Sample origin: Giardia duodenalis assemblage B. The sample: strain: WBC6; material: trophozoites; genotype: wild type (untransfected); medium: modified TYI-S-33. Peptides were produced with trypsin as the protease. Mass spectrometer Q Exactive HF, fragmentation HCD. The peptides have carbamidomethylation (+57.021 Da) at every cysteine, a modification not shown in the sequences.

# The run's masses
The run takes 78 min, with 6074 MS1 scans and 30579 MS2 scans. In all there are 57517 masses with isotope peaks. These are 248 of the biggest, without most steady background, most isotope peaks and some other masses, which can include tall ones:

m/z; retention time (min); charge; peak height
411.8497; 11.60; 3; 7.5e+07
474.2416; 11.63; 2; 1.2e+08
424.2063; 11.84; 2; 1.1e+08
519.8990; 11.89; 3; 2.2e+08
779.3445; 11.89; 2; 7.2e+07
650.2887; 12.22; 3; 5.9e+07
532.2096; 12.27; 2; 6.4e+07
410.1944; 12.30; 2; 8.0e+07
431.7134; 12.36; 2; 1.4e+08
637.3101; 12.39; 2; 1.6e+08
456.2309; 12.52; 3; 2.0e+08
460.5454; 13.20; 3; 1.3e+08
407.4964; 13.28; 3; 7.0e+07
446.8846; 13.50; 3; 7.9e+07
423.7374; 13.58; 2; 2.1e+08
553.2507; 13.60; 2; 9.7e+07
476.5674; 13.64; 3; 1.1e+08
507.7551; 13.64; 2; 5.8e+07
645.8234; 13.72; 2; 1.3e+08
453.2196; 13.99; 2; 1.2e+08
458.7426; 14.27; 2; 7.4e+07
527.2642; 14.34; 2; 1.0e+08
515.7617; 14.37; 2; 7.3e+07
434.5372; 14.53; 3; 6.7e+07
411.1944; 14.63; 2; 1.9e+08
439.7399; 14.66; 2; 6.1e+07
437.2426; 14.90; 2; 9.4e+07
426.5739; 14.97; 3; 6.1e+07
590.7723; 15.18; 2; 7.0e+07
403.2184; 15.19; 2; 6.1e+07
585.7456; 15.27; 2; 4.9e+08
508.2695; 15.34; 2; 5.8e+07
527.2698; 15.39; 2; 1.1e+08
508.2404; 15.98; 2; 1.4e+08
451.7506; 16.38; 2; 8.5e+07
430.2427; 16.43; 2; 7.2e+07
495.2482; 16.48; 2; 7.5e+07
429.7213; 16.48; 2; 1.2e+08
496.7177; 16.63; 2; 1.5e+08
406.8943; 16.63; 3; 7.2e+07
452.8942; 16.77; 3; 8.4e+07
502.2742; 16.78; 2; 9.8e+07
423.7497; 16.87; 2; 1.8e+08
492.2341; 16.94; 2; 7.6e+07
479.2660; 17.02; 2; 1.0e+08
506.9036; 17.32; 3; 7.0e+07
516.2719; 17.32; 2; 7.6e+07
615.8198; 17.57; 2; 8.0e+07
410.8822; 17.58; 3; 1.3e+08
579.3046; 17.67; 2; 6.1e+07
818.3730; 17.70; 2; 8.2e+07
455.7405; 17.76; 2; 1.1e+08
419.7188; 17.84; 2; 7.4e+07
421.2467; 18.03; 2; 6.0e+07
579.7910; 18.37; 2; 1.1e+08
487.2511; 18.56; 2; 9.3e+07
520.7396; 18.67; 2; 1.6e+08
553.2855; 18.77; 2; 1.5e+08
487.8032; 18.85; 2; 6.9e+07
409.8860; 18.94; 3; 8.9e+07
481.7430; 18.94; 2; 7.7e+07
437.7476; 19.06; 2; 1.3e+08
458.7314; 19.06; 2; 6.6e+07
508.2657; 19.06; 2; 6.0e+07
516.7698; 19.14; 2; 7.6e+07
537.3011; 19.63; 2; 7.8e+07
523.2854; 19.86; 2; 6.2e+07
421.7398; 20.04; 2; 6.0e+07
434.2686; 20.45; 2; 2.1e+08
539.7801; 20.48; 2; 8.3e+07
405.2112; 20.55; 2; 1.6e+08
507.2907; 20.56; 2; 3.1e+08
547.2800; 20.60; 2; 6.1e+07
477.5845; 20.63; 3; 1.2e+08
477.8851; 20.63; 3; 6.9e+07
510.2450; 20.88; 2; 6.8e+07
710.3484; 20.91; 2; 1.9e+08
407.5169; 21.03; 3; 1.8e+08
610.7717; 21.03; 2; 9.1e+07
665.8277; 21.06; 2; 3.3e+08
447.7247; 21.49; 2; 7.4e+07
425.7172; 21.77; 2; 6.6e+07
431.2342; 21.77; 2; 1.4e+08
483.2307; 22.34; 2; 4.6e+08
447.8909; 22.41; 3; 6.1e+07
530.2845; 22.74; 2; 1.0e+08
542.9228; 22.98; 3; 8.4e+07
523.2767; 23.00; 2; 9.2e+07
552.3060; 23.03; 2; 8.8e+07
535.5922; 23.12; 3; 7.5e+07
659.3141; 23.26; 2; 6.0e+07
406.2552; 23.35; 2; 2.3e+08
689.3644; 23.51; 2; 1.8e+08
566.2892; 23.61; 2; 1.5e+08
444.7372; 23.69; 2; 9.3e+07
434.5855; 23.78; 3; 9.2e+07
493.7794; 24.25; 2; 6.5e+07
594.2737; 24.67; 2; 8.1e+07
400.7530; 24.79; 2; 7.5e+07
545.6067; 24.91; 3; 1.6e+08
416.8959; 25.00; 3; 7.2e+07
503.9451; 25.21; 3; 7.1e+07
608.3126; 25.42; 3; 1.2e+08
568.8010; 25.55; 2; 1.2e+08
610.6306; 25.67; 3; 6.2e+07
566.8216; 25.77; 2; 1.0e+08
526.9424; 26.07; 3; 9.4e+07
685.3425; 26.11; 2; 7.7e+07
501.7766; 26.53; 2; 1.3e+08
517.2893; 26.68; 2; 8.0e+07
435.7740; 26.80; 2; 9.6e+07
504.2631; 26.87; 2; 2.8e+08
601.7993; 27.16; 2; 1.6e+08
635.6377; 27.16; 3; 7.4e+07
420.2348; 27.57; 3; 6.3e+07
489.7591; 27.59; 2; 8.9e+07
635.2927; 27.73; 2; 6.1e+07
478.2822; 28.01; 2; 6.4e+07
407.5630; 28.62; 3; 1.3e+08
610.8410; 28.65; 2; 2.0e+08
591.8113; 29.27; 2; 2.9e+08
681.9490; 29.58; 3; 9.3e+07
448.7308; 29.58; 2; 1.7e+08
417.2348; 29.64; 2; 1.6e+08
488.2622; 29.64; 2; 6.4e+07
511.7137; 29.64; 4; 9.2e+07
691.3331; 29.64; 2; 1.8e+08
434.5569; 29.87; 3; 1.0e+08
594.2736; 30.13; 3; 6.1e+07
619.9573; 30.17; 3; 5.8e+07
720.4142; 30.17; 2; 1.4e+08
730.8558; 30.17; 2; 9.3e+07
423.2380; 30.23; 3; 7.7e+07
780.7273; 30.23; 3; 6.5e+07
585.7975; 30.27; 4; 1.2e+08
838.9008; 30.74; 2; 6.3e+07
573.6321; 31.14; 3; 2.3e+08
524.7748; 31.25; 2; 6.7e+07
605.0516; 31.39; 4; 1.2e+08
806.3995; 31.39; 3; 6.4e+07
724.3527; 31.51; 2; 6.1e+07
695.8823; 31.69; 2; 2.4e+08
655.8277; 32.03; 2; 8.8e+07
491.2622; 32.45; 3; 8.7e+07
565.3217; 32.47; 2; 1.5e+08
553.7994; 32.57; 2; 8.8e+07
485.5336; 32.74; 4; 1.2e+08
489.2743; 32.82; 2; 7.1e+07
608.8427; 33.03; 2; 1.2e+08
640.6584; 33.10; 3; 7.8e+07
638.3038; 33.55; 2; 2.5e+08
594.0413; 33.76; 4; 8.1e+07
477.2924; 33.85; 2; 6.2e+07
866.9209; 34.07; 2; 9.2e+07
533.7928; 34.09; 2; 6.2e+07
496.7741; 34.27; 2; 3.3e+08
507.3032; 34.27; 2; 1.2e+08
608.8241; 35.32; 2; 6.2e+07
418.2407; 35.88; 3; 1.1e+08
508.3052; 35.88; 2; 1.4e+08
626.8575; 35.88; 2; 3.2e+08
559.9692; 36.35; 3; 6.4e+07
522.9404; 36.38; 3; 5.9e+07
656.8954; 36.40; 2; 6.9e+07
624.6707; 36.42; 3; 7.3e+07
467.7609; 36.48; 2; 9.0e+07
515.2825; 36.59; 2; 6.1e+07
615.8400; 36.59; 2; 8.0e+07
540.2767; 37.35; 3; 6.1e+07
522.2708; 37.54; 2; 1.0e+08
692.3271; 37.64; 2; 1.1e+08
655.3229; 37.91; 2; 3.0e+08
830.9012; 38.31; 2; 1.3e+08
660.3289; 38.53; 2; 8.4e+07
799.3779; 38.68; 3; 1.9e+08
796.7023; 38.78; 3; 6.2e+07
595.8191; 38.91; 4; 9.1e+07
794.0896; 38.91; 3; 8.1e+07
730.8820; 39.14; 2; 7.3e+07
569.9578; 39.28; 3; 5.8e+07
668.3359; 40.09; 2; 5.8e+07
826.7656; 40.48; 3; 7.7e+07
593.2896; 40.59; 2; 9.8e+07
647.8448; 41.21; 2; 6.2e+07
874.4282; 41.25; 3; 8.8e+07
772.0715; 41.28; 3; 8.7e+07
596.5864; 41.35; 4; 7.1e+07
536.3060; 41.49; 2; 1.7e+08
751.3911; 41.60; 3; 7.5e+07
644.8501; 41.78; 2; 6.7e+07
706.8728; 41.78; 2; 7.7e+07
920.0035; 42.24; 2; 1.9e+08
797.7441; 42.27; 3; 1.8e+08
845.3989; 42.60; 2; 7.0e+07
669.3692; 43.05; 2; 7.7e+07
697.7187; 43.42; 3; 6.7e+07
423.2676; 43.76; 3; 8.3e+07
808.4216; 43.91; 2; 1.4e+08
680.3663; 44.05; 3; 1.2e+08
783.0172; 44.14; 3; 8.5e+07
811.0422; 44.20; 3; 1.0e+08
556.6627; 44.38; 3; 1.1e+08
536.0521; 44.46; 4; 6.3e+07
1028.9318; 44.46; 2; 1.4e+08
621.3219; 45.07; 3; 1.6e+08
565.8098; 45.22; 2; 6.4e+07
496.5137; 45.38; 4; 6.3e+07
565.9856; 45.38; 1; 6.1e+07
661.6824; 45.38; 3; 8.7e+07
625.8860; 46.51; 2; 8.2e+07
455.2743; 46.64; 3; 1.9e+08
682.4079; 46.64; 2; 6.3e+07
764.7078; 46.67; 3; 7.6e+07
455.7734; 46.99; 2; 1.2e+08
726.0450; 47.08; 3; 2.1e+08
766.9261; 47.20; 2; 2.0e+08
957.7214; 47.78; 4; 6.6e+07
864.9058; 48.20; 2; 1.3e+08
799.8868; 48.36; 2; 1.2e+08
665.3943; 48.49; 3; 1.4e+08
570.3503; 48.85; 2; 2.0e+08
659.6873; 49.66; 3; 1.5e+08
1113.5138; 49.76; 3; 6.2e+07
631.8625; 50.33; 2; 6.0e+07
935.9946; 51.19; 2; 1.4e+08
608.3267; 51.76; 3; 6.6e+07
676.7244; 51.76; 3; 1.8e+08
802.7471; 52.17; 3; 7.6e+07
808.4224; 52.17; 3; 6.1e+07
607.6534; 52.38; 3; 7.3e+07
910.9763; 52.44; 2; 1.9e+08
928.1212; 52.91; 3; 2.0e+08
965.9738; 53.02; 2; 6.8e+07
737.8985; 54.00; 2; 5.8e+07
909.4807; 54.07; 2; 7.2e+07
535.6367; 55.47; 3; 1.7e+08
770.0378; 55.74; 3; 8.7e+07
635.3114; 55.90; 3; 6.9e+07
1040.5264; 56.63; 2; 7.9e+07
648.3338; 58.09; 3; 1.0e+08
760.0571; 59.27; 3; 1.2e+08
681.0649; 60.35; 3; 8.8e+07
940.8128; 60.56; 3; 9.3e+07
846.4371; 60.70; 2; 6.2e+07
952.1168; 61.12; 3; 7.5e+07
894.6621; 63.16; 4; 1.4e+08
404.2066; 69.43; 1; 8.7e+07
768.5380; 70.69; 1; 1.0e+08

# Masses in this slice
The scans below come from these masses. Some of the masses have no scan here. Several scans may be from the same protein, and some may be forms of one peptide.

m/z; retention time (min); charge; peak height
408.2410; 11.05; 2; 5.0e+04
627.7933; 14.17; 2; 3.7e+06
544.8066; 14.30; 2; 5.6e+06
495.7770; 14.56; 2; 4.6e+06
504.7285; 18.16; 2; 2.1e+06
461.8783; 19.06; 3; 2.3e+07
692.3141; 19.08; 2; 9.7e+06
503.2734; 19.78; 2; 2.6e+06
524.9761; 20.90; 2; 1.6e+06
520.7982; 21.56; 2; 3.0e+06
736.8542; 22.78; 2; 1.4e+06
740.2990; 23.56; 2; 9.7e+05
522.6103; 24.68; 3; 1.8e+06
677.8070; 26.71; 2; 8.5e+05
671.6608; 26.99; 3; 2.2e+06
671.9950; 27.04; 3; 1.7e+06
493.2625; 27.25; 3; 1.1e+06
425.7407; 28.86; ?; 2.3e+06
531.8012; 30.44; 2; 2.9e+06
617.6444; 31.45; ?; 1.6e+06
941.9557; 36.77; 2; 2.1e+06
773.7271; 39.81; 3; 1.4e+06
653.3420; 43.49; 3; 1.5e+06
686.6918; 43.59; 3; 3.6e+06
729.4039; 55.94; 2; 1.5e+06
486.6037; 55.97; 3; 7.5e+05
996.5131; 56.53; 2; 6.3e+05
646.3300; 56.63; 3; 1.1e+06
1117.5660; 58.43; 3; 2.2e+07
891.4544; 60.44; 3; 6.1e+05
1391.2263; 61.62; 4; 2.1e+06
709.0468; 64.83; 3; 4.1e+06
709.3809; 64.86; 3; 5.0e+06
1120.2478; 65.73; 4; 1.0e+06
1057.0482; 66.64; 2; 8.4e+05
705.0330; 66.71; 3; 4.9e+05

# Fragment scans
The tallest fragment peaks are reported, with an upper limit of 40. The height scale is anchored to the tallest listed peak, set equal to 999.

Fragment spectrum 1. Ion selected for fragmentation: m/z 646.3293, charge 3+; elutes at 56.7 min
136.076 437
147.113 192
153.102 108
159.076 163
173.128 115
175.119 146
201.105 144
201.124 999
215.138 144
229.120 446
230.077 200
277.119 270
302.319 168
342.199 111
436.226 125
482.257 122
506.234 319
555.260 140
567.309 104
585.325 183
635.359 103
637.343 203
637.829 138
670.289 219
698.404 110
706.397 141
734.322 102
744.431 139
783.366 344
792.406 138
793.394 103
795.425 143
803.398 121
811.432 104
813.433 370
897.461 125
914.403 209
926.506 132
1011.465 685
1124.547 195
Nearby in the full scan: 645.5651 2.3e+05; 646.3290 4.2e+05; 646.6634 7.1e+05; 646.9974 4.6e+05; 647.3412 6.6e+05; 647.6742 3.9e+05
Fragment matches: 147.113 is y(1) +K, 555.260 is y(4) +NYM, 670.289 is y(5) +D, 783.366 is y(6) +I, 914.403 is y(7) +M, 1011.465 is y(8) +P, 506.234 is y(8) 2+, 1124.547 is y(9) +L, 229.120 is b(2) +DL, 342.199 is b(3) +L, 813.433 is b(7), 926.506 is b(8) +L, 795.425 is b(7)-H2O, 201.124 is a(2), 230.077 is int. DN, 734.322 is int. PMIDNY, 136.076 is Y immonium
Candidate peptides:
1) DLLEDKVLPMIDNYMK, 0.99

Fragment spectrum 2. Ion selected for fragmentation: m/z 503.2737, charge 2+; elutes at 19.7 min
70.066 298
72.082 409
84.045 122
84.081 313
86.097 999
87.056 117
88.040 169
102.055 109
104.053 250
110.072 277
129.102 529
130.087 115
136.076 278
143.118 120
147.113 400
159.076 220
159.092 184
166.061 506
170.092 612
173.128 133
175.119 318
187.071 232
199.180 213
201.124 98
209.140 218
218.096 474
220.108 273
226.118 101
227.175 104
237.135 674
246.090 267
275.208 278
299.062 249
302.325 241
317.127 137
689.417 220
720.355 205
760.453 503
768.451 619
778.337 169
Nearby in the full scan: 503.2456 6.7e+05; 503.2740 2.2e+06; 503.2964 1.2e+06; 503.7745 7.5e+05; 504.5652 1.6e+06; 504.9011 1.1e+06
Fragment matches: 147.113 is y(1) +K, 275.208 is y(2) +K, 689.417 is y(6), 760.453 is y(7) +A, 246.090 is b(2) +NM, 317.127 is b(3) +A, 129.102 is y(1)-H2O, 130.087 is y(1)-NH3, 87.056 is a(1), 218.096 is a(2), 72.082 is V immonium, 84.081 is K-NH3 immonium, 86.097 is L/I immonium, 88.040 is D immonium, 104.053 is M immonium
Candidate peptides:
1) NMASVLDKK, 0.99

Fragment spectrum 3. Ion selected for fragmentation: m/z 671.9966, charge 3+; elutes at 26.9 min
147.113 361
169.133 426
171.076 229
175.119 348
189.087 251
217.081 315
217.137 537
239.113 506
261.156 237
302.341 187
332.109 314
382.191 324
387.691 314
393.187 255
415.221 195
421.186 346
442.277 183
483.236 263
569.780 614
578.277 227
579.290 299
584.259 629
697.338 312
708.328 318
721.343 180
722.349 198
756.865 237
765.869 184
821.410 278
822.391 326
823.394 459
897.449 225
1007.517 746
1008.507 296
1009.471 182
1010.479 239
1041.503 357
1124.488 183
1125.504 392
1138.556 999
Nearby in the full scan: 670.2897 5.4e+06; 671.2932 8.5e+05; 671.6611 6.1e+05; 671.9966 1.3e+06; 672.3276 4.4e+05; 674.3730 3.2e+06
Fragment matches: 147.113 is y(1) +K, 261.156 is y(2) +N, 421.186 is y(3) +C, 697.338 is y(5) +LY, 897.449 is y(7) +SL, 1041.503 is y(9) +GS, 1138.556 is y(10) +P, 569.780 is y(10) 2+, 765.869 is y(14) 2+, 382.191 is b(3) +IMH, 483.236 is b(4) +T, 387.691 is b(7) 2+ +PGH, 756.865 is y(14)-H2O 2+, 217.137 is a(2), 239.113 is int. HT, 393.187 is int. HTPG
Candidate peptides:
1) IMHTPGHTPGSSLLYCNK picked at isotope +1, 0.99
Source protein: Hydroxyacylglutathione hydrolase (QR46_3794, A0A132NQD6)

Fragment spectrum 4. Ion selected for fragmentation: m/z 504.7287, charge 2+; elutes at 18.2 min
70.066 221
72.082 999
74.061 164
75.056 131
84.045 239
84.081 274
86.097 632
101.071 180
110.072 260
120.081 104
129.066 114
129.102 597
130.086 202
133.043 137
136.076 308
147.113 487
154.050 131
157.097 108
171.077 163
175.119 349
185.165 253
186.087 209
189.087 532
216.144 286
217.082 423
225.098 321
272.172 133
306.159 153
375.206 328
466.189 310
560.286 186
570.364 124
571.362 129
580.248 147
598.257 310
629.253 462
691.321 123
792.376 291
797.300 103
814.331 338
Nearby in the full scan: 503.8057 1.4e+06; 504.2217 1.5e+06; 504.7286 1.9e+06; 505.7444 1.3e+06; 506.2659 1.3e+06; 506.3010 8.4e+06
Fragment matches: 147.113 is y(1) +K, 375.206 is y(3) +PM, 560.286 is y(5) +AN, 691.321 is y(6) +M, 792.376 is y(7) +T, 217.082 is b(2) +SE, 129.102 is y(1)-H2O, 130.086 is y(1)-NH3, 189.087 is a(2), 70.066 is P immonium, 74.061 is T immonium, 84.045 is E-H2O immonium, 84.081 is K-NH3 immonium
Candidate peptides:
1) SETMANPMK, 0.99
Further peaks fit a co-eluting peptide: SHSQTGVGQYCMR, 3+, precursor 504.22. Ions: 175.119 is y(1), 225.098 is b(2), 306.159 is y(2), 466.189 is y(3), 598.257 is b(6), 629.253 is y(4), 814.331 is y(6)

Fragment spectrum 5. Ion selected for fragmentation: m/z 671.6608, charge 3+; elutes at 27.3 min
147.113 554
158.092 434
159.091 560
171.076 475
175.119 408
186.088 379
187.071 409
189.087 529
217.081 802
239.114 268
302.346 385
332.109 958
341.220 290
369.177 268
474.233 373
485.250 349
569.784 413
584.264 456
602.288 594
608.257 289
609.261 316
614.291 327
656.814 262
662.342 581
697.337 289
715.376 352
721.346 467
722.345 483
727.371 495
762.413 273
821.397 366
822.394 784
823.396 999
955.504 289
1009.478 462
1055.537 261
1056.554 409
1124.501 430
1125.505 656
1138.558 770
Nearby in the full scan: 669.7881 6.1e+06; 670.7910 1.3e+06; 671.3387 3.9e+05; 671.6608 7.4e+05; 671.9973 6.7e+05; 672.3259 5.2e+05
Fragment matches: 147.113 is y(1) +K, 697.337 is y(5), 1138.558 is y(10), 569.784 is y(10) 2+, 602.288 is b(12) 2+, 715.376 is b(14) 2+ +LL
Candidate peptides:
1) IMHTPGHTPGSSLLYCNK, 0.90
Source protein: Hydroxyacylglutathione hydrolase (QR46_3794, A0A132NQD6)

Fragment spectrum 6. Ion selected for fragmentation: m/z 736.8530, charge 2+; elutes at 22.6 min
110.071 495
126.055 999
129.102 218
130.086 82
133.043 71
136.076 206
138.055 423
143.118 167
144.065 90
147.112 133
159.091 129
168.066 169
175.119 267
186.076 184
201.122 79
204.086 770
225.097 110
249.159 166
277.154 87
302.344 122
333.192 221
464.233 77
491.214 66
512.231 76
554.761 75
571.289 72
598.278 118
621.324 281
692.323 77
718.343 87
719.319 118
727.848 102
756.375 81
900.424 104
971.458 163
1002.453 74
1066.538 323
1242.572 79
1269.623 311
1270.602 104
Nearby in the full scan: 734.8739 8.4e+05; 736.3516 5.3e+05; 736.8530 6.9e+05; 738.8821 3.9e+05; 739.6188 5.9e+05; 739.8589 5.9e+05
Fragment matches: 147.112 is y(1) +K, 333.192 is y(2) +W, 900.424 is y(7), 971.458 is y(8) +A, 554.761 is y(9) 2+ +H, 598.278 is y(10) 2+ +S, 277.154 is b(2) +IY, 1002.453 is b(9), 129.102 is y(1)-H2O, 130.086 is y(1)-NH3, 249.159 is a(2), 110.071 is H immonium, 136.076 is Y immonium, 159.091 is W immonium
Candidate peptides:
1) IYSHADDVTHWK picked at isotope +1, 0.70
2) IYSHASDIDHWK picked at isotope +1, 0.15
The fragments do not clearly separate these candidates.

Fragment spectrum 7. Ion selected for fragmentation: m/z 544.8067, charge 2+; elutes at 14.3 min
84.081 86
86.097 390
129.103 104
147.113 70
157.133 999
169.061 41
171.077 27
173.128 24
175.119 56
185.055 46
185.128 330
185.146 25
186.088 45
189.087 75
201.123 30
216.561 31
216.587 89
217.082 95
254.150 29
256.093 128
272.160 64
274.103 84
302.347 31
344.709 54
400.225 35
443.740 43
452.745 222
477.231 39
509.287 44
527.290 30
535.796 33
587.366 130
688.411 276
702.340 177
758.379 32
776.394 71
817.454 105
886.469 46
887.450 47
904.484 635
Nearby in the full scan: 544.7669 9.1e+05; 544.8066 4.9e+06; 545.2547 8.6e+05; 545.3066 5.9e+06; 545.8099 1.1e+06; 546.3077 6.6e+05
Fragment matches: 147.113 is y(1) +K, 587.366 is y(5), 688.411 is y(6) +T, 344.709 is y(6) 2+, 817.454 is y(7) +E, 904.484 is y(8) +S, 452.745 is y(8) 2+, 509.287 is y(9) 2+ +I, 185.128 is b(2) +AI, 272.160 is b(3) +S, 129.103 is y(1)-H2O, 400.225 is y(7)-H2O 2+, 886.469 is y(8)-H2O, 887.450 is y(8)-NH3, 443.740 is y(8)-H2O 2+, 254.150 is b(3)-H2O, 157.133 is a(2), 535.796 is precursor-H2O 2+, 173.128 is int. IS-CO, 189.087 is int. SE-CO, 201.123 is int. IS, 217.082 is int. SE, 84.081 is K-NH3 immonium, 86.097 is L/I immonium
Candidate peptides:
1) AISETGNLRK, 0.99

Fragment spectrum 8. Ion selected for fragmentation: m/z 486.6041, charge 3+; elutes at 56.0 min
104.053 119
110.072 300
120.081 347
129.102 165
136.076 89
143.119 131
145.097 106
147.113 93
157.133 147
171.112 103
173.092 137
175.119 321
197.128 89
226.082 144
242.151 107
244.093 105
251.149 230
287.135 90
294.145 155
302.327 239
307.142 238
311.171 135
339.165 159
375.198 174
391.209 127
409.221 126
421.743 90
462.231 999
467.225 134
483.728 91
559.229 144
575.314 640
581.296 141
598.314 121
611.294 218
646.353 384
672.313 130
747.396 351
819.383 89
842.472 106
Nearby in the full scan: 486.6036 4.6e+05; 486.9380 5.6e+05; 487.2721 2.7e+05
Fragment matches: 175.119 is y(1) +R, 375.198 is y(3) +AE, 462.231 is y(4) +S, 575.314 is y(5) +L, 646.353 is y(6) +A, 747.396 is y(7) +T, 244.093 is b(2) +EN, 598.314 is b(6), 287.135 is y(2)-NH3, 842.472 is y(8)-H2O, 421.743 is y(8)-H2O 2+, 226.082 is b(2)-H2O, 339.165 is b(3)-H2O, 467.225 is b(5)-H2O, 581.296 is b(6)-NH3, 143.119 is int. GL-CO, 145.097 is int. TA-CO, 171.112 is int. GL, 173.092 is int. TA, 242.151 is int. LAG
Candidate peptides:
1) ENLAGLLTALSAER, 0.99

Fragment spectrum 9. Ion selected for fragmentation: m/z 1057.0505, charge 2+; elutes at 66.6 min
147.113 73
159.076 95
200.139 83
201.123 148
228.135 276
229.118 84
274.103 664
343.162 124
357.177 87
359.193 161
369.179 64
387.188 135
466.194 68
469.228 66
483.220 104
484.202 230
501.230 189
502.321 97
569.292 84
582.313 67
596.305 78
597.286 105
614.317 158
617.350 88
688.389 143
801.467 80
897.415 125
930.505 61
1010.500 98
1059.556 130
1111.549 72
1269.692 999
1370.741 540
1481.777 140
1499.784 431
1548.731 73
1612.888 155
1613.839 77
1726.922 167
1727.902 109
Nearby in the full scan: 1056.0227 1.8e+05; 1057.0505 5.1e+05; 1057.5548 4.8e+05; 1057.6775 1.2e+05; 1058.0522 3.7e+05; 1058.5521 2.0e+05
Fragment matches: 147.113 is y(1) +K, 502.321 is y(4) +EII, 617.350 is y(5) +D, 688.389 is y(6) +A, 801.467 is y(7) +I, 1059.556 is y(9) +EE, 1269.692 is y(11) +PI, 1370.741 is y(12) +T, 1499.784 is y(13) +E, 1726.922 is y(15) +NL, 159.076 is b(2) +SA, 274.103 is b(3) +D, 387.188 is b(4) +I, 501.230 is b(5) +N, 614.317 is b(6) +L, 1481.777 is y(13)-H2O, 369.179 is b(4)-H2O, 483.220 is b(5)-H2O, 484.202 is b(5)-NH3, 596.305 is b(6)-H2O, 597.286 is b(6)-NH3, 359.193 is a(4), 200.139 is int. IN-CO, 201.123 is int. DI-CO, 228.135 is int. IN, 229.118 is int. DI, 343.162 is int. DIN, 357.177 is int. NLE, 469.228 is int. PIEE, 582.313 is int. PIEEI
Candidate peptides:
1) SADINLETPIEEIADEIIK, 0.99

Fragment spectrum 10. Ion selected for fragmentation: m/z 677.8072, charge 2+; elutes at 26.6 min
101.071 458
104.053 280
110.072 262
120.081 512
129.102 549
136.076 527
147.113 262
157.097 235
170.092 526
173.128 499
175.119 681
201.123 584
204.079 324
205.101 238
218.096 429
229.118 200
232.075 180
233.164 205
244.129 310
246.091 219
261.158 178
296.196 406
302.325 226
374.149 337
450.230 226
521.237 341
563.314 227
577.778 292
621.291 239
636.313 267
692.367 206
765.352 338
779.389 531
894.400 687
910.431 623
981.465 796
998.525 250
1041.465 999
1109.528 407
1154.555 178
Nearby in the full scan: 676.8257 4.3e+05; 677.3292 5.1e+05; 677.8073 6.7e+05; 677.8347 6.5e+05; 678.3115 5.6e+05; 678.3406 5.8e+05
Fragment matches: 175.119 is y(1) +R, 450.230 is y(4) +STS, 563.314 is y(5) +L, 779.389 is y(7) +SE, 910.431 is y(8) +M, 981.465 is y(9) +A, 1109.528 is y(10) +Q, 246.091 is b(2) +NM, 374.149 is b(3) +Q, 218.096 is a(2), 101.071 is Q immonium, 104.053 is M immonium
Candidate peptides:
1) NMQAMSELSTSR, 0.99
Further peaks fit a co-eluting peptide: LSIFEECGGSKK, 2+, precursor 677.84. Ions: 147.113 is y(1), 201.123 is b(2), 636.313 is y(6), 765.352 is y(7), 894.400 is y(8), 1041.465 is y(9), 1154.555 is y(10)

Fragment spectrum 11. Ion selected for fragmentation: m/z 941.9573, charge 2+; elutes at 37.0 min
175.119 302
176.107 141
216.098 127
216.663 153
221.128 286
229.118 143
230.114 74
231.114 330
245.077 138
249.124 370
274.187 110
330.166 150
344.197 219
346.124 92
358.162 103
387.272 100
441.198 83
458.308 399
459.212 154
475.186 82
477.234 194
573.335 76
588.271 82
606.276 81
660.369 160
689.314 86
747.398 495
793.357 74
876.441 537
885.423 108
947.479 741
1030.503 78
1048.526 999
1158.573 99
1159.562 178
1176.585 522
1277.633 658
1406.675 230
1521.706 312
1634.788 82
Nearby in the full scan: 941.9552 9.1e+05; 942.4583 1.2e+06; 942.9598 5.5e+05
Fragment matches: 175.119 is y(1) +R, 274.187 is y(2) +V, 387.272 is y(3) +L, 458.308 is y(4) +A, 573.335 is y(5) +D, 660.369 is y(6) +S, 747.398 is y(7) +S, 876.441 is y(8) +E, 947.479 is y(9) +A, 1048.526 is y(10) +T, 1176.585 is y(11) +Q, 1277.633 is y(12) +T, 1406.675 is y(13) +E, 1521.706 is y(14) +D, 1634.788 is y(15) +L, 249.124 is b(2) +FT, 477.234 is b(4) +LD, 606.276 is b(5) +E, 1158.573 is y(11)-H2O, 1159.562 is y(11)-NH3, 231.114 is b(2)-H2O, 344.197 is b(3)-H2O, 588.271 is b(5)-H2O, 689.314 is b(6)-H2O, 221.128 is a(2), 229.118 is int. LD, 230.114 is int. TQ, 245.077 is int. DE, 330.166 is int. TLD, 346.124 is int. DET, 358.162 is int. LDE
Candidate peptides:
1) FTLDETQTAESSDALVR, 0.99

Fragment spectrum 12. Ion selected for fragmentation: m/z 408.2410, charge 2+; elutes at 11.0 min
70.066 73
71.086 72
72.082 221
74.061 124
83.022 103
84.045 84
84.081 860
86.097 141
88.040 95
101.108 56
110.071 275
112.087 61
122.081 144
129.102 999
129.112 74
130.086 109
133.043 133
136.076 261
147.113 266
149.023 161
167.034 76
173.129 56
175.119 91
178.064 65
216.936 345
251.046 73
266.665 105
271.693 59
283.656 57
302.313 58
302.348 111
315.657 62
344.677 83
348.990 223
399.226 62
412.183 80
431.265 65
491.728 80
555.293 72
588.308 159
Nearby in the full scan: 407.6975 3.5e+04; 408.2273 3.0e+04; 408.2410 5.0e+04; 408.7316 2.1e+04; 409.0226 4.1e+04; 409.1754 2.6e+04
Fragment matches: 175.119 is y(1) +R, 588.308 is y(6), 101.108 is a(1), 72.082 is V immonium, 84.045 is E-H2O immonium, 84.081 is K-NH3 immonium, 112.087 is R-NH3 immonium, 129.112 is R immonium
Candidate peptides:
1) KVAAAEAR, 0.55

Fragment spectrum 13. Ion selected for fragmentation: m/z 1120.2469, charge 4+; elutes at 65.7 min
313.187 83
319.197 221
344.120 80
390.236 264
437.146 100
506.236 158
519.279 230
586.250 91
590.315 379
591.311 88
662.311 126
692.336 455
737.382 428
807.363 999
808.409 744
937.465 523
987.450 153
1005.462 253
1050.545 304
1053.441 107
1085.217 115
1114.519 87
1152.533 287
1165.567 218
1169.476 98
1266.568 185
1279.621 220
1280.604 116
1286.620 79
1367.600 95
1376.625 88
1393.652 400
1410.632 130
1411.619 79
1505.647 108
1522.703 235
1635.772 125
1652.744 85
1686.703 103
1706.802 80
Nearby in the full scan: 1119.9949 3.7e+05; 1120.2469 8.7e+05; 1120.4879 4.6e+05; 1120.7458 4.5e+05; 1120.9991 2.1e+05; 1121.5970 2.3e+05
Fragment matches: 319.197 is y(3) +TAK, 390.236 is y(4) +A, 519.279 is y(5) +E, 590.315 is y(6) +A, 737.382 is y(7) +F, 808.409 is y(8) +A, 937.465 is y(9) +E, 1050.545 is y(10) +L, 1165.567 is y(11) +D, 1279.621 is y(12) +N, 1393.652 is y(13) +N, 1522.703 is y(14) +E, 1635.772 is y(15) +L, 1706.802 is y(16) +A, 506.236 is b(4), 692.336 is b(6) +SV, 807.363 is b(7) +D, 1005.462 is b(9) +PT, 1152.533 is b(10) +F, 1266.568 is b(11) +N, 662.311 is b(12) 2+ +G, 1410.632 is b(13) +S, 1376.625 is y(13)-NH3, 987.450 is b(9)-H2O, 1053.441 is b(18)-NH3 2+, 1169.476 is b(20)-NH3 2+, 344.120 is int. NND, 437.146 is int. FEC
Candidate peptides:
1) DRYASVDPTFNGSFECEFMTQASEALENNDLEAFAEATAK picked at isotope +2, 0.95

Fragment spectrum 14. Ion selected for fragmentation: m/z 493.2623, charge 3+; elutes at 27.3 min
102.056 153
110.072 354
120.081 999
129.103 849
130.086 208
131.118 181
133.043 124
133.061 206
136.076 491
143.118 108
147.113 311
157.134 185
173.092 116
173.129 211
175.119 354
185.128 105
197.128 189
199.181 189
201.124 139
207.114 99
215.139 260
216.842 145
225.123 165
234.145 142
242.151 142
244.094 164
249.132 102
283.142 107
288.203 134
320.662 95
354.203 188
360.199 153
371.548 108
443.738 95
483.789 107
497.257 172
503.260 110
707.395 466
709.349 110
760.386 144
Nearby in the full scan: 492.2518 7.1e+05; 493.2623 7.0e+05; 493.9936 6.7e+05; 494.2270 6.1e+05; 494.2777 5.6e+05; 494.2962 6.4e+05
Fragment matches: 175.119 is y(1) +R, 360.199 is y(3) +GQ, 497.257 is y(4) +H, 249.132 is y(4) 2+, 707.395 is y(6) +PL, 354.203 is y(6) 2+, 242.151 is b(2) +IQ, 225.123 is b(2)-NH3, 102.056 is E immonium, 110.072 is H immonium
Candidate peptides:
1) IQELTADPLHGQR, 0.90

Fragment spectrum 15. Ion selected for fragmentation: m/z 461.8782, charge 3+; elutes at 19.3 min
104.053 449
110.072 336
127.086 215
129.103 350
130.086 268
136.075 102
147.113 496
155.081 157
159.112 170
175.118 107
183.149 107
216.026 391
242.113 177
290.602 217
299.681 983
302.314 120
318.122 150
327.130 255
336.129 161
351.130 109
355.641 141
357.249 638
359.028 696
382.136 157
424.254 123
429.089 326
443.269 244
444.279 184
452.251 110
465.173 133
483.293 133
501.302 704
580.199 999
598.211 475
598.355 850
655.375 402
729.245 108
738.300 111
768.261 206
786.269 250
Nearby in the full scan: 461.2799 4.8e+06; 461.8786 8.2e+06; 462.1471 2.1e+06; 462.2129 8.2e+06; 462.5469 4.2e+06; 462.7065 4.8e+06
Fragment matches: 147.113 is y(1) +K, 357.249 is y(3) +PL, 444.279 is y(4) +S, 501.302 is y(5) +G, 598.355 is y(6) +P, 299.681 is y(6) 2+, 655.375 is y(7) +G, 598.211 is b(5), 729.245 is b(6) +M, 786.269 is b(7) +G, 129.103 is y(1)-H2O, 130.086 is y(1)-NH3, 483.293 is y(5)-H2O, 336.129 is b(3)-H2O, 465.173 is b(4)-H2O, 580.199 is b(5)-H2O, 290.602 is b(5)-H2O 2+, 768.261 is b(7)-H2O, 127.086 is int. GP-CO, 155.081 is int. GP, 242.113 is int. PGS, 382.136 is int. HED, 452.251 is int. PGSPL, 104.053 is M immonium, 110.072 is H immonium
Candidate peptides:
1) ESHEDMGPGSPLK, 0.99

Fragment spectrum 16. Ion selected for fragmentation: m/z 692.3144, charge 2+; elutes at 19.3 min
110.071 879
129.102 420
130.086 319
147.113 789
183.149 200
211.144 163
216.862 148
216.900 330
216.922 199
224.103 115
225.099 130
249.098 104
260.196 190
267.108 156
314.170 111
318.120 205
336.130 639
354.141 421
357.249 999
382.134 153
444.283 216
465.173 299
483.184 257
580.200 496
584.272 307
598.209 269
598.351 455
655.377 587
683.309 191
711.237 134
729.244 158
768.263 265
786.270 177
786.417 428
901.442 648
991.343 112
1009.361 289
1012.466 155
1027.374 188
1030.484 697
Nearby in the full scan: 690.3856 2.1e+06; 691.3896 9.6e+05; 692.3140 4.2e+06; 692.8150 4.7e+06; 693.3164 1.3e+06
Same neutral mass as scan 15, at another charge and at about the same time. The peaks in common include scan 15's b(5), b(6), b(7), y(1), y(3), y(4), y(6) and y(7).
Fragment matches: 147.113 is y(1) +K, 260.196 is y(2) +L, 357.249 is y(3) +P, 444.283 is y(4) +S, 598.351 is y(6) +PG, 655.377 is y(7) +G, 786.417 is y(8) +M, 901.442 is y(9) +D, 1030.484 is y(10) +E, 584.272 is y(11) 2+ +H, 354.141 is b(3) +ESH, 483.184 is b(4) +E, 598.209 is b(5) +D, 729.244 is b(6) +M, 786.270 is b(7) +G, 1027.374 is b(10) +PGS, 129.102 is y(1)-H2O, 130.086 is y(1)-NH3, 1012.466 is y(10)-H2O, 336.130 is b(3)-H2O, 465.173 is b(4)-H2O, 580.200 is b(5)-H2O, 711.237 is b(6)-H2O, 768.263 is b(7)-H2O, 1009.361 is b(10)-H2O, 683.309 is precursor-H2O 2+, 183.149 is int. PL-CO, 211.144 is int. PL, 225.099 is int. SH, 249.098 is int. HE-H2O, 267.108 is int. HE, 382.134 is int. HED, 110.071 is H immonium
Candidate peptides:
1) ESHEDMGPGSPLK, 0.99

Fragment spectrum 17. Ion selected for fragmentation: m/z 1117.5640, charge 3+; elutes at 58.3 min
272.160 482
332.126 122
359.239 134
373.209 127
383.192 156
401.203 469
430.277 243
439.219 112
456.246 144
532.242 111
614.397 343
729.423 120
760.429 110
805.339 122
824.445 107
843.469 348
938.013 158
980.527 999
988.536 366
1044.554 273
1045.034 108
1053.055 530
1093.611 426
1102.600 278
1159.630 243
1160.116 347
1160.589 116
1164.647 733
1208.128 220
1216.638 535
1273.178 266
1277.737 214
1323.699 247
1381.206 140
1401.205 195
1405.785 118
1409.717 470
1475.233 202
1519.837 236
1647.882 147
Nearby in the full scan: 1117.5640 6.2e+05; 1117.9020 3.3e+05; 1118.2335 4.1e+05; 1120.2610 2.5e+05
Fragment matches: 359.239 is y(3) +ALR, 430.277 is y(4) +A, 614.397 is y(6) +AI, 729.423 is y(7) +D, 843.469 is y(8) +N, 980.527 is y(9) +H, 1093.611 is y(10) +I, 1164.647 is y(11) +A, 1277.737 is y(12) +I, 1405.785 is y(13) +Q, 1519.837 is y(14) +N, 760.429 is y(14) 2+, 1647.882 is y(15) +Q, 824.445 is y(15) 2+, 938.013 is y(17) 2+ +NL, 988.536 is y(18) 2+ +T, 1053.055 is y(19) 2+ +E, 1102.600 is y(20) 2+ +V, 1216.638 is y(22) 2+ +NN, 1273.178 is y(23) 2+ +L, 1323.699 is y(24) 2+ +T, 1381.206 is y(25) 2+ +D, 1409.717 is y(26) 2+ +G, 1475.233 is y(27) 2+ +M, 272.160 is b(3) +SLA, 401.203 is b(4) +E, 532.242 is b(5) +M, 805.339 is b(8) +GDT, 1044.554 is y(19)-NH3 2+, 1208.128 is y(22)-NH3 2+, 1401.205 is y(26)-NH3 2+, 383.192 is b(4)-H2O, 373.209 is a(4), 332.126 is int. AEM
Candidate peptides:
1) SLAEMGDTLNNVETNLQNQIAIHNDAIAALR picked at isotope +1, 0.90
Source protein: Beta-giardin (QR46_3382, A0A132NR71)

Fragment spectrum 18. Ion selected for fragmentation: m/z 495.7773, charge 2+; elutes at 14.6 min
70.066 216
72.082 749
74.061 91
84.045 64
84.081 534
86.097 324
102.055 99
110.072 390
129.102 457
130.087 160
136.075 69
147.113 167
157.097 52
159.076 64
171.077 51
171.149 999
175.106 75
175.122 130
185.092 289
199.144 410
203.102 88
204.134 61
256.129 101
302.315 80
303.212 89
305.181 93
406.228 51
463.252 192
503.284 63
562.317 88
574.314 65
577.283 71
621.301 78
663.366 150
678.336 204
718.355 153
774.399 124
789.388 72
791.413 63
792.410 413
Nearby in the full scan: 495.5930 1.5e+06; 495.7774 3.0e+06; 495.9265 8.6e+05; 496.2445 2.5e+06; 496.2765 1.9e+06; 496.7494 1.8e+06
Fragment matches: 147.113 is y(1) +K, 204.134 is y(2) +G, 305.181 is y(3) +T, 406.228 is y(4) +T, 463.252 is y(5) +G, 562.317 is y(6) +V, 663.366 is y(7) +T, 792.410 is y(8) +E, 199.144 is b(2) +VV, 129.102 is y(1)-H2O, 130.087 is y(1)-NH3, 774.399 is y(8)-H2O, 171.149 is a(2), 157.097 is int. VG, 159.076 is int. GT, 175.106 is int. TT-CO, 185.092 is int. TT-H2O, 203.102 is int. TT, 72.082 is V immonium, 74.061 is T immonium, 84.045 is E-H2O immonium, 84.081 is K-NH3 immonium, 102.055 is E immonium
Candidate peptides:
1) VVETVGTTGK, 0.99
Source protein: ADP-ribosylation factor(Arf)/Arf-like (Arl) small GTPase (QR46_0861, A0A132NYK5)

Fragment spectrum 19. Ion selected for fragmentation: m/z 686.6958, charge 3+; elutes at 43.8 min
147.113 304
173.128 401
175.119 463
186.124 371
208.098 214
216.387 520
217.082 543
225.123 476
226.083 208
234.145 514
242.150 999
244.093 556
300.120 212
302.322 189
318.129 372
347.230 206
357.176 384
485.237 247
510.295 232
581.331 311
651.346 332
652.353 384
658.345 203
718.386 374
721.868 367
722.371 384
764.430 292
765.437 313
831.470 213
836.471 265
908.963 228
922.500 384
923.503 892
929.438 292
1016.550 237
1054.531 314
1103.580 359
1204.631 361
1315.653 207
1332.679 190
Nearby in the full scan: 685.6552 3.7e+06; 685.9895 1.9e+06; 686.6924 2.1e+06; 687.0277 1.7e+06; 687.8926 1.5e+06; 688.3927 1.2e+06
Fragment matches: 147.113 is y(1) +K, 234.145 is y(2) +S, 347.230 is y(3) +L, 510.295 is y(4) +Y, 581.331 is y(5) +A, 718.386 is y(6) +H, 831.470 is y(7) +L, 1016.550 is y(9) +NA, 1103.580 is y(10) +S, 1204.631 is y(11) +T, 1332.679 is y(12) +Q, 908.963 is y(16) 2+, 242.150 is b(2) +LQ, 485.237 is b(4) +NE, 1315.653 is y(12)-NH3, 658.345 is y(12)-NH3 2+, 721.868 is y(13)-H2O 2+, 722.371 is y(13)-NH3 2+, 225.123 is b(2)-NH3, 226.083 is int. NE-H2O, 244.093 is int. NE, 357.176 is int. NEL
Candidate peptides:
1) LQNELQQTSNALHAYLSK, 0.90

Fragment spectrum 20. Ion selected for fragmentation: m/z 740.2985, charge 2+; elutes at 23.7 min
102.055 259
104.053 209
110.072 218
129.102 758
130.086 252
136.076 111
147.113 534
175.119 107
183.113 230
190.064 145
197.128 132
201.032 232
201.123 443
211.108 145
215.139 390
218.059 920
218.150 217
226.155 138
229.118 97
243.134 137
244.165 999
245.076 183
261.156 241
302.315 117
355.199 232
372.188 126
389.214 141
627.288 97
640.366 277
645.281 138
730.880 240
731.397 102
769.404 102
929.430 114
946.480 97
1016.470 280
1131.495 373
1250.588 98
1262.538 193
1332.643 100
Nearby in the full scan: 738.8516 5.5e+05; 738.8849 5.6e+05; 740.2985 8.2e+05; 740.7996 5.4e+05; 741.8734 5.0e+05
Fragment matches: 147.113 is y(1) +K, 244.165 is y(2) +P, 640.366 is y(6), 769.404 is y(7) +E, 929.430 is y(8) +C, 1016.470 is y(9) +S, 1131.495 is y(10) +D, 1262.538 is y(11) +M, 218.059 is b(2) +GC, 129.102 is y(1)-H2O, 130.086 is y(1)-NH3, 226.155 is y(2)-H2O, 355.199 is y(3)-H2O, 190.064 is a(2), 215.139 is int. LE-CO, 243.134 is int. LE, 102.055 is E immonium, 104.053 is M immonium
Candidate peptides:
1) GCMDSCEGPLEPK, 0.99

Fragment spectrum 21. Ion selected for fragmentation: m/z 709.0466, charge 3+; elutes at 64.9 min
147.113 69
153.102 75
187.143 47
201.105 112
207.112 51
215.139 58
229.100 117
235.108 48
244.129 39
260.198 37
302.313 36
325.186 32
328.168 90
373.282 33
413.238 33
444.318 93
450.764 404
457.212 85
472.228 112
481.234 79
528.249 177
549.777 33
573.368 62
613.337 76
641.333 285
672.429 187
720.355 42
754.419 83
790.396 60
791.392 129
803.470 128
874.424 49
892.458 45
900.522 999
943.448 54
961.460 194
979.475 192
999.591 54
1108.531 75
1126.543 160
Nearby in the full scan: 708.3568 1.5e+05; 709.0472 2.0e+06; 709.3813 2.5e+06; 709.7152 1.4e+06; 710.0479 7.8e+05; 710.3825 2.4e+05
Fragment matches: 147.113 is y(1) +K, 260.198 is y(2) +I, 373.282 is y(3) +L, 187.143 is y(3) 2+, 444.318 is y(4) +A, 573.368 is y(5) +E, 672.429 is y(6) +V, 803.470 is y(7) +M, 900.522 is y(8) +P, 450.764 is y(8) 2+, 999.591 is y(9) +V, 215.139 is b(2) +LT, 720.355 is b(6), 791.392 is b(7) +A, 979.475 is b(9) +TS, 1126.543 is b(10) +F, 874.424 is b(8)-H2O, 961.460 is b(9)-H2O, 481.234 is b(9)-H2O 2+, 1108.531 is b(10)-H2O, 201.105 is int. PM-CO, 207.112 is int. SF-CO, 229.100 is int. PM, 235.108 is int. SF, 244.129 is int. DK, 328.168 is int. VPM, 413.238 is int. VEAL, 457.212 is int. PMVE, 528.249 is int. PMVEA, 641.333 is int. PMVEAL
Candidate peptides:
1) LTDKDFATSFVPMVEALIK, 0.99

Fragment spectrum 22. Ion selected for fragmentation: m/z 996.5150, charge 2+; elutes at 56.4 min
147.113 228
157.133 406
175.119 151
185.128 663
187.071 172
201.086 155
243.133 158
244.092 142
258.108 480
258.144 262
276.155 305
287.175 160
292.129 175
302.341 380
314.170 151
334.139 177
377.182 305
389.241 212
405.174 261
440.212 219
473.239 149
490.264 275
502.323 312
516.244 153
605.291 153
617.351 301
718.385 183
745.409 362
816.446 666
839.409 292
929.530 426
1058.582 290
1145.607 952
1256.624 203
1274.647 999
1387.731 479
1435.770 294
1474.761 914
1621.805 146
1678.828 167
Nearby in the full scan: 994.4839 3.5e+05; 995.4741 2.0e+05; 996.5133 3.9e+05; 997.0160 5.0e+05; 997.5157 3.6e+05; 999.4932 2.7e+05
Fragment matches: 147.113 is y(1) +K, 276.155 is y(2) +E, 389.241 is y(3) +I, 502.323 is y(4) +L, 617.351 is y(5) +D, 745.409 is y(6) +Q, 816.446 is y(7) +A, 929.530 is y(8) +L, 1058.582 is y(9) +E, 1145.607 is y(10) +S, 1274.647 is y(11) +E, 1387.731 is y(12) +L, 1474.761 is y(13) +S, 185.128 is b(2) +IA, 314.170 is b(3) +E, 605.291 is b(6) +GFS, 718.385 is b(7) +L, 258.144 is y(2)-H2O, 1256.624 is y(11)-H2O, 157.133 is a(2), 187.071 is int. EG, 201.086 is int. AE, 243.133 is int. LE, 244.092 is int. QD, 258.108 is int. AEG, 292.129 is int. GFS, 334.139 is int. EGF, 405.174 is int. AEGF
Candidate peptides:
1) IAEGFSLESELAQDLIEK, 0.99

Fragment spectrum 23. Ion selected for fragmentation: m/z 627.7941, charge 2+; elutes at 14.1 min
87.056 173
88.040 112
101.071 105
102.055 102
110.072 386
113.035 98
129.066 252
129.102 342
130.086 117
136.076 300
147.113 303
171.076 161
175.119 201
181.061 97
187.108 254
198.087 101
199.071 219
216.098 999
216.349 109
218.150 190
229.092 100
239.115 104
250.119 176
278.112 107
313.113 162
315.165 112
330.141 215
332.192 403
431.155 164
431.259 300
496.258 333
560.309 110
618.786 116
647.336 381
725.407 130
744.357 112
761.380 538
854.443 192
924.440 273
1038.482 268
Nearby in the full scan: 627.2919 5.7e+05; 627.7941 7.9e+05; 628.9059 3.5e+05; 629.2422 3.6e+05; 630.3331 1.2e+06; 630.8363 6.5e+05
Fragment matches: 147.113 is y(1) +K, 218.150 is y(2) +A, 332.192 is y(3) +N, 431.259 is y(4) +V, 560.309 is y(5) +E, 647.336 is y(6) +S, 761.380 is y(7) +N, 924.440 is y(8) +Y, 1038.482 is y(9) +N, 216.098 is b(2) +TN, 330.141 is b(3) +N, 129.102 is y(1)-H2O, 130.086 is y(1)-NH3, 315.165 is y(3)-NH3, 744.357 is y(7)-NH3, 198.087 is b(2)-H2O, 199.071 is b(2)-NH3, 313.113 is b(3)-NH3, 229.092 is int. NN, 250.119 is int. NY-CO, 278.112 is int. NY, 87.056 is N immonium, 102.055 is E immonium, 136.076 is Y immonium
Candidate peptides:
1) TNNYNSEVNAK picked at isotope +1, 0.99

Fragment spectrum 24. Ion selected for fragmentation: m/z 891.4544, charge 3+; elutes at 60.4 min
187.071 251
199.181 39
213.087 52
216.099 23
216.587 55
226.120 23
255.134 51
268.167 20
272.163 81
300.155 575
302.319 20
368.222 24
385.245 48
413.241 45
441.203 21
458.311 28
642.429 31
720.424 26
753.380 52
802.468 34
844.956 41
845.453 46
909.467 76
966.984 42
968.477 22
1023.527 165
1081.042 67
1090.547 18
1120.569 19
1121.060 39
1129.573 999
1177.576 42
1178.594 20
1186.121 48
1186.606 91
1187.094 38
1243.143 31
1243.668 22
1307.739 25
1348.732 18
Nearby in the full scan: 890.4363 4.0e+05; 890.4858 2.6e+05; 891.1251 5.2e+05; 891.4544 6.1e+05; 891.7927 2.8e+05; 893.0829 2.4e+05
Fragment matches: 458.311 is y(4), 642.429 is y(6) +AL, 802.468 is y(7) +C, 1090.547 is y(9) +CQ, 1177.576 is y(10) +S, 844.956 is y(14) 2+, 909.467 is y(15) 2+ +E, 966.984 is y(16) 2+ +D, 1023.527 is y(17) 2+ +L, 1081.042 is y(18) 2+ +D, 1129.573 is y(19) 2+ +P, 1186.121 is y(20) 2+ +L, 187.071 is b(2) +GE, 300.155 is b(3) +L, 413.241 is b(4) +L, 1120.569 is y(19)-H2O 2+, 1121.060 is y(19)-NH3 2+, 272.163 is a(3), 385.245 is a(4), 213.087 is int. PD, 845.453 is y(14) 2+ M+1
Candidate peptides:
1) GELLPDLDEIREISCQCALGLIR picked at isotope +2, 0.99

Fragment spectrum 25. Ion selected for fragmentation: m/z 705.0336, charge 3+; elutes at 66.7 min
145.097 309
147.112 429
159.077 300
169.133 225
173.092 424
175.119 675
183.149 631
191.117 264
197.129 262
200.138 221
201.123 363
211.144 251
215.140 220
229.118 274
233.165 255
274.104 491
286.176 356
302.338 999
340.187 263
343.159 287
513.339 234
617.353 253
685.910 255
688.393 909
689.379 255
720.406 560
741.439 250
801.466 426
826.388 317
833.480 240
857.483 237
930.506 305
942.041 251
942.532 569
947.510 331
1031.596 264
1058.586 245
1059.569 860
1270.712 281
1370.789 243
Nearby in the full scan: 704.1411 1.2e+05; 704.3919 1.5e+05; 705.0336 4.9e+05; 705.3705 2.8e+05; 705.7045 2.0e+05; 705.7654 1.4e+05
Same neutral mass as scan 9, in a different charge state and at about the same time. Recurring here: scan 9's b(2), b(3), y(1), y(5), y(6), y(7) and y(9).
Fragment matches: 147.112 is y(1) +K, 617.353 is y(5), 688.393 is y(6) +A, 801.466 is y(7) +I, 930.506 is y(8) +E, 1059.569 is y(9) +E, 159.077 is b(2) +SA, 274.104 is b(3) +D, 826.388 is b(8)-H2O, 340.187 is int. PIE
Candidate peptides:
1) SADINLETPIEEIADEIIK, 0.90

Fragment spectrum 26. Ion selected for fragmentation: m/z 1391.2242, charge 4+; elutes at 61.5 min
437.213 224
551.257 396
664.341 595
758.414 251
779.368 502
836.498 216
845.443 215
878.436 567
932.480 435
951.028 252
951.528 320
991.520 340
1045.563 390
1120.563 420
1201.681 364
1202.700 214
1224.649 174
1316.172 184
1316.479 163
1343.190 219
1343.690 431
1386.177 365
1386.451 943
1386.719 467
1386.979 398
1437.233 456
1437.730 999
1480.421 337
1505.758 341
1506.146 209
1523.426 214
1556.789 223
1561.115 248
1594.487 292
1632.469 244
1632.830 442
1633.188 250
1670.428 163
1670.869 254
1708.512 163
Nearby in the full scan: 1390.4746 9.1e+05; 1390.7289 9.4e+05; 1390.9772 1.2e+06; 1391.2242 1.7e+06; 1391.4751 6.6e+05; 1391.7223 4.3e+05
Fragment matches: no assignments
Candidate peptides: no reliable match

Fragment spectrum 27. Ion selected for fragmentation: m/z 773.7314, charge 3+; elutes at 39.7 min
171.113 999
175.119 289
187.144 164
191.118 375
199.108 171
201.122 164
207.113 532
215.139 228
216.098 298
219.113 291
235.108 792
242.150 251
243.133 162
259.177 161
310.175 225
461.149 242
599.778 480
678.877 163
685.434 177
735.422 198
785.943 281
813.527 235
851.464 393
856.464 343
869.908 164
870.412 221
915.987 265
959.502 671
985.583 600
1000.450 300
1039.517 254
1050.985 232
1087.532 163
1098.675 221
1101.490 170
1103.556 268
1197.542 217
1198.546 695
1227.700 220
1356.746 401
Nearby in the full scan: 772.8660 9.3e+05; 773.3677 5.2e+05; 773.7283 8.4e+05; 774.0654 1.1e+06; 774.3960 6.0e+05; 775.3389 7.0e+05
Fragment matches: 175.119 is y(1) +R, 685.434 is y(6), 813.527 is y(7) +K, 985.583 is y(9) +GD, 1098.675 is y(10) +I, 1227.700 is y(11) +E, 1356.746 is y(12) +E, 678.877 is y(12) 2+, 735.422 is y(13) 2+ +I, 785.943 is y(14) 2+ +T, 851.464 is y(15) 2+ +M, 915.987 is y(16) 2+ +E, 959.502 is y(17) 2+ +S, 1039.517 is y(18) 2+ +C, 1103.556 is y(20) 2+ +GA, 171.113 is b(2) +LG, 242.150 is b(3) +A, 187.144 is int. TI-CO, 215.139 is int. TI, 243.133 is int. IE
Candidate peptides:
1) LGACSEMTIEEIGDKQVIVAR, 0.99

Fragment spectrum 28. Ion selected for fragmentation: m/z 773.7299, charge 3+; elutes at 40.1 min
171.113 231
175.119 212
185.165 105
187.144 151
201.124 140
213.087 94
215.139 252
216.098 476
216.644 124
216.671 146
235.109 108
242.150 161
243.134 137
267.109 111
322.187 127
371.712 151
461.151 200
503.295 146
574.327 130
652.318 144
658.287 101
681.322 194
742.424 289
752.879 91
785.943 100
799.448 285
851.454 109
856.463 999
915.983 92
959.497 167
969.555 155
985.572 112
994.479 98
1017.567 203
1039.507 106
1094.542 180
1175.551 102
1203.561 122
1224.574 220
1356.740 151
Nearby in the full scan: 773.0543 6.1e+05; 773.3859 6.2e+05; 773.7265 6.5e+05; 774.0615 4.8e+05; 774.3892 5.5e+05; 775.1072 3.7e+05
The same precursor as scan 27 and at about the same time. The peaks in common include scan 27's y(1), y(9), y(12), y(14) 2+, y(15) 2+, y(16) 2+, y(17) 2+ and y(18) 2+.
Fragment matches: 175.119 is y(1) +R, 985.572 is y(9), 1356.740 is y(12) +EEI, 785.943 is y(14) 2+ +TI, 851.454 is y(15) 2+ +M, 915.983 is y(16) 2+ +E, 959.497 is y(17) 2+ +S, 1039.507 is y(18) 2+ +C, 171.113 is b(2) +LG, 242.150 is b(3) +A, 1094.542 is y(20)-H2O 2+
Candidate peptides:
1) LGACSEMTIEEIGDKQVIVAR, 0.90

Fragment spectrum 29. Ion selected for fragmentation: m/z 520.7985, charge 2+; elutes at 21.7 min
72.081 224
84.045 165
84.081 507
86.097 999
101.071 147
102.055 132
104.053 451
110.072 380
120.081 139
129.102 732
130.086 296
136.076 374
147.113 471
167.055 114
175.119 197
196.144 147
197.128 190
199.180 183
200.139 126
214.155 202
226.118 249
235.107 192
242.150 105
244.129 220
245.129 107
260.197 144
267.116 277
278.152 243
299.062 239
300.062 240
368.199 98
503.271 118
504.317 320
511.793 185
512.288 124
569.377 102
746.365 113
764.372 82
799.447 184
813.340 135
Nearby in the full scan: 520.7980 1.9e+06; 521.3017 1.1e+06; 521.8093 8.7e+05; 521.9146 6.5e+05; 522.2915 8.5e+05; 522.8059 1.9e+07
Fragment matches: 147.113 is y(1) +K, 260.197 is y(2) +I, 504.317 is y(4) +PF, 799.447 is y(7) +ASH, 242.150 is b(2) +QL, 129.102 is y(1)-H2O, 130.086 is y(1)-NH3, 764.372 is b(7)-NH3, 101.071 is a(1), 214.155 is a(2), 511.793 is precursor-H2O 2+, 512.288 is precursor-NH3 2+, 84.045 is Q-NH3 immonium, 84.081 is K-NH3 immonium, 86.097 is L/I immonium, 110.072 is H immonium, 120.081 is F immonium
Candidate peptides:
1) QLASHPFIK, 0.99

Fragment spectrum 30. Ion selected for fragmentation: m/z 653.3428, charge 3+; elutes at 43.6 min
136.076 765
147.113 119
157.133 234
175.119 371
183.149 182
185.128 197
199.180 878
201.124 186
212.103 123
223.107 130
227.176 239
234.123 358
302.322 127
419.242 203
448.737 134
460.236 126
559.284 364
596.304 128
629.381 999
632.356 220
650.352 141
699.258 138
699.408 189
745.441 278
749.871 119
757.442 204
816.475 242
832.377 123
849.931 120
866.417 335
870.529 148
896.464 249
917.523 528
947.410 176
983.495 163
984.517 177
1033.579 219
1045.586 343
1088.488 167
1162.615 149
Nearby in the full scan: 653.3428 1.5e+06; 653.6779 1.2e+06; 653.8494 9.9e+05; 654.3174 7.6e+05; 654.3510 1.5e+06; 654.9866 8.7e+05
Fragment matches: 175.119 is y(1) +R, 419.242 is y(3) +LM, 629.381 is y(5) +PI, 757.442 is y(6) +Q, 870.529 is y(7) +L, 1033.579 is y(8) +Y, 1162.615 is y(9) +E, 650.352 is y(10) 2+ +H, 866.417 is y(14) 2+, 227.176 is b(2) +LL, 1088.488 is b(9), 199.180 is a(2), 136.076 is Y immonium
Candidate peptides:
1) LLDSTEHEYLQPILMR, 0.99
Further peaks fit a co-eluting peptide: NFQTALMIAAAR, 2+, precursor 653.85. Ions: 632.356 is y(6), 745.441 is y(7), 816.475 is y(8), 917.523 is y(9), 1045.586 is y(10)

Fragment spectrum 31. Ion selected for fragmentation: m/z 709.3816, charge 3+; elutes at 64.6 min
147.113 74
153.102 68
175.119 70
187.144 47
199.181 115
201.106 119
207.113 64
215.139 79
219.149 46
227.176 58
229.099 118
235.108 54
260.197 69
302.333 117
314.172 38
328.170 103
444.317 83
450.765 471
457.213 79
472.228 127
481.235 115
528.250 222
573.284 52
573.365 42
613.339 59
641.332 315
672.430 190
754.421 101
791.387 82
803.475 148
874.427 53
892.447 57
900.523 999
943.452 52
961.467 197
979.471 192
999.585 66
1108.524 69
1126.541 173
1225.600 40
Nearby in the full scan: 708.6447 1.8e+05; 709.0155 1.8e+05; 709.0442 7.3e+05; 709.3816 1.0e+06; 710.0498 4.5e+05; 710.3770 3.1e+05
Fragment matches: 147.113 is y(1) +K, 260.197 is y(2) +I, 187.144 is y(3) 2+ +L, 444.317 is y(4) +A, 573.365 is y(5) +E, 672.430 is y(6) +V, 803.475 is y(7) +M, 900.523 is y(8) +P, 450.765 is y(8) 2+, 999.585 is y(9) +V, 215.139 is b(2) +LT, 573.284 is b(5) +DKD, 791.387 is b(7) +FA, 892.447 is b(8) +T, 979.471 is b(9) +S, 1126.541 is b(10) +F, 1225.600 is b(11) +V, 874.427 is b(8)-H2O, 961.467 is b(9)-H2O, 481.235 is b(9)-H2O 2+, 1108.524 is b(10)-H2O, 199.181 is int. LI-CO, 201.106 is int. PM-CO, 207.113 is int. SF-CO, 227.176 is int. LI, 229.099 is int. PM, 235.108 is int. SF, 314.172 is int. EAL, 328.170 is int. VPM, 457.213 is int. PMVE, 528.250 is int. PMVEA, 641.332 is int. PMVEAL
Candidate peptides:
1) LTDKDFATSFVPMVEALIK picked at isotope +1, 0.99

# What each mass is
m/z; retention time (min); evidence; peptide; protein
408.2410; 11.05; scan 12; KVAAAEAR (uncertain); -
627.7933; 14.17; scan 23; TNNYNSEVNAK picked at isotope +1; -
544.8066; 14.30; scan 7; AISETGNLRK; -
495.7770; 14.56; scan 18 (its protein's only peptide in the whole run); VVETVGTTGK; ADP-ribosylation factor(Arf)/Arf-like (Arl) small GTPase (A0A132NYK5) (rests on one peptide)
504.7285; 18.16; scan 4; SETMANPMK; -
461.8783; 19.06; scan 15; ESHEDMGPGSPLK; -
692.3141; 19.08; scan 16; ESHEDMGPGSPLK; -
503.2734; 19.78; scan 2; NMASVLDKK; -
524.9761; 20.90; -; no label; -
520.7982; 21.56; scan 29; QLASHPFIK; -
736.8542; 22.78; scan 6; IYSHADDVTHWK picked at isotope +1 (uncertain); -
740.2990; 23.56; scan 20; GCMDSCEGPLEPK; -
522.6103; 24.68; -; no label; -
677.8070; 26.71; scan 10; NMQAMSELSTSR; -
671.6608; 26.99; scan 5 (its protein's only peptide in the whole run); IMHTPGHTPGSSLLYCNK; Hydroxyacylglutathione hydrolase (A0A132NQD6) (rests on one peptide)
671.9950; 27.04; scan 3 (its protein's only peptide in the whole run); IMHTPGHTPGSSLLYCNK picked at isotope +1; Hydroxyacylglutathione hydrolase (A0A132NQD6) (rests on one peptide)
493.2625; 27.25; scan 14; IQELTADPLHGQR; -
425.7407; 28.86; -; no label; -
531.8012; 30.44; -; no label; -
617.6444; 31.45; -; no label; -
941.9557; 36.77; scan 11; FTLDETQTAESSDALVR; -
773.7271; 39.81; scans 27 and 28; LGACSEMTIEEIGDKQVIVAR; -
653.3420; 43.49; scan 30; LLDSTEHEYLQPILMR; -
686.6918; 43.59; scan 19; LQNELQQTSNALHAYLSK; -
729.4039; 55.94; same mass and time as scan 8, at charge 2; ENLAGLLTALSAER; -
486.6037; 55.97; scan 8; ENLAGLLTALSAER; -
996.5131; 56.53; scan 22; IAEGFSLESELAQDLIEK; -
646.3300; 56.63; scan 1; DLLEDKVLPMIDNYMK; -
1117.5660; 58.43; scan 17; SLAEMGDTLNNVETNLQNQIAIHNDAIAALR picked at isotope +1; Beta-giardin (A0A132NR71)
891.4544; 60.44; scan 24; GELLPDLDEIREISCQCALGLIR picked at isotope +2; -
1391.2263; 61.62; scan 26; no label; -
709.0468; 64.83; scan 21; LTDKDFATSFVPMVEALIK; -
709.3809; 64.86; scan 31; LTDKDFATSFVPMVEALIK picked at isotope +1; -
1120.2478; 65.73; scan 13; DRYASVDPTFNGSFECEFMTQASEALENNDLEAFAEATAK picked at isotope +2; -
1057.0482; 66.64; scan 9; SADINLETPIEEIADEIIK; -
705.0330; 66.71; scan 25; SADINLETPIEEIADEIIK; -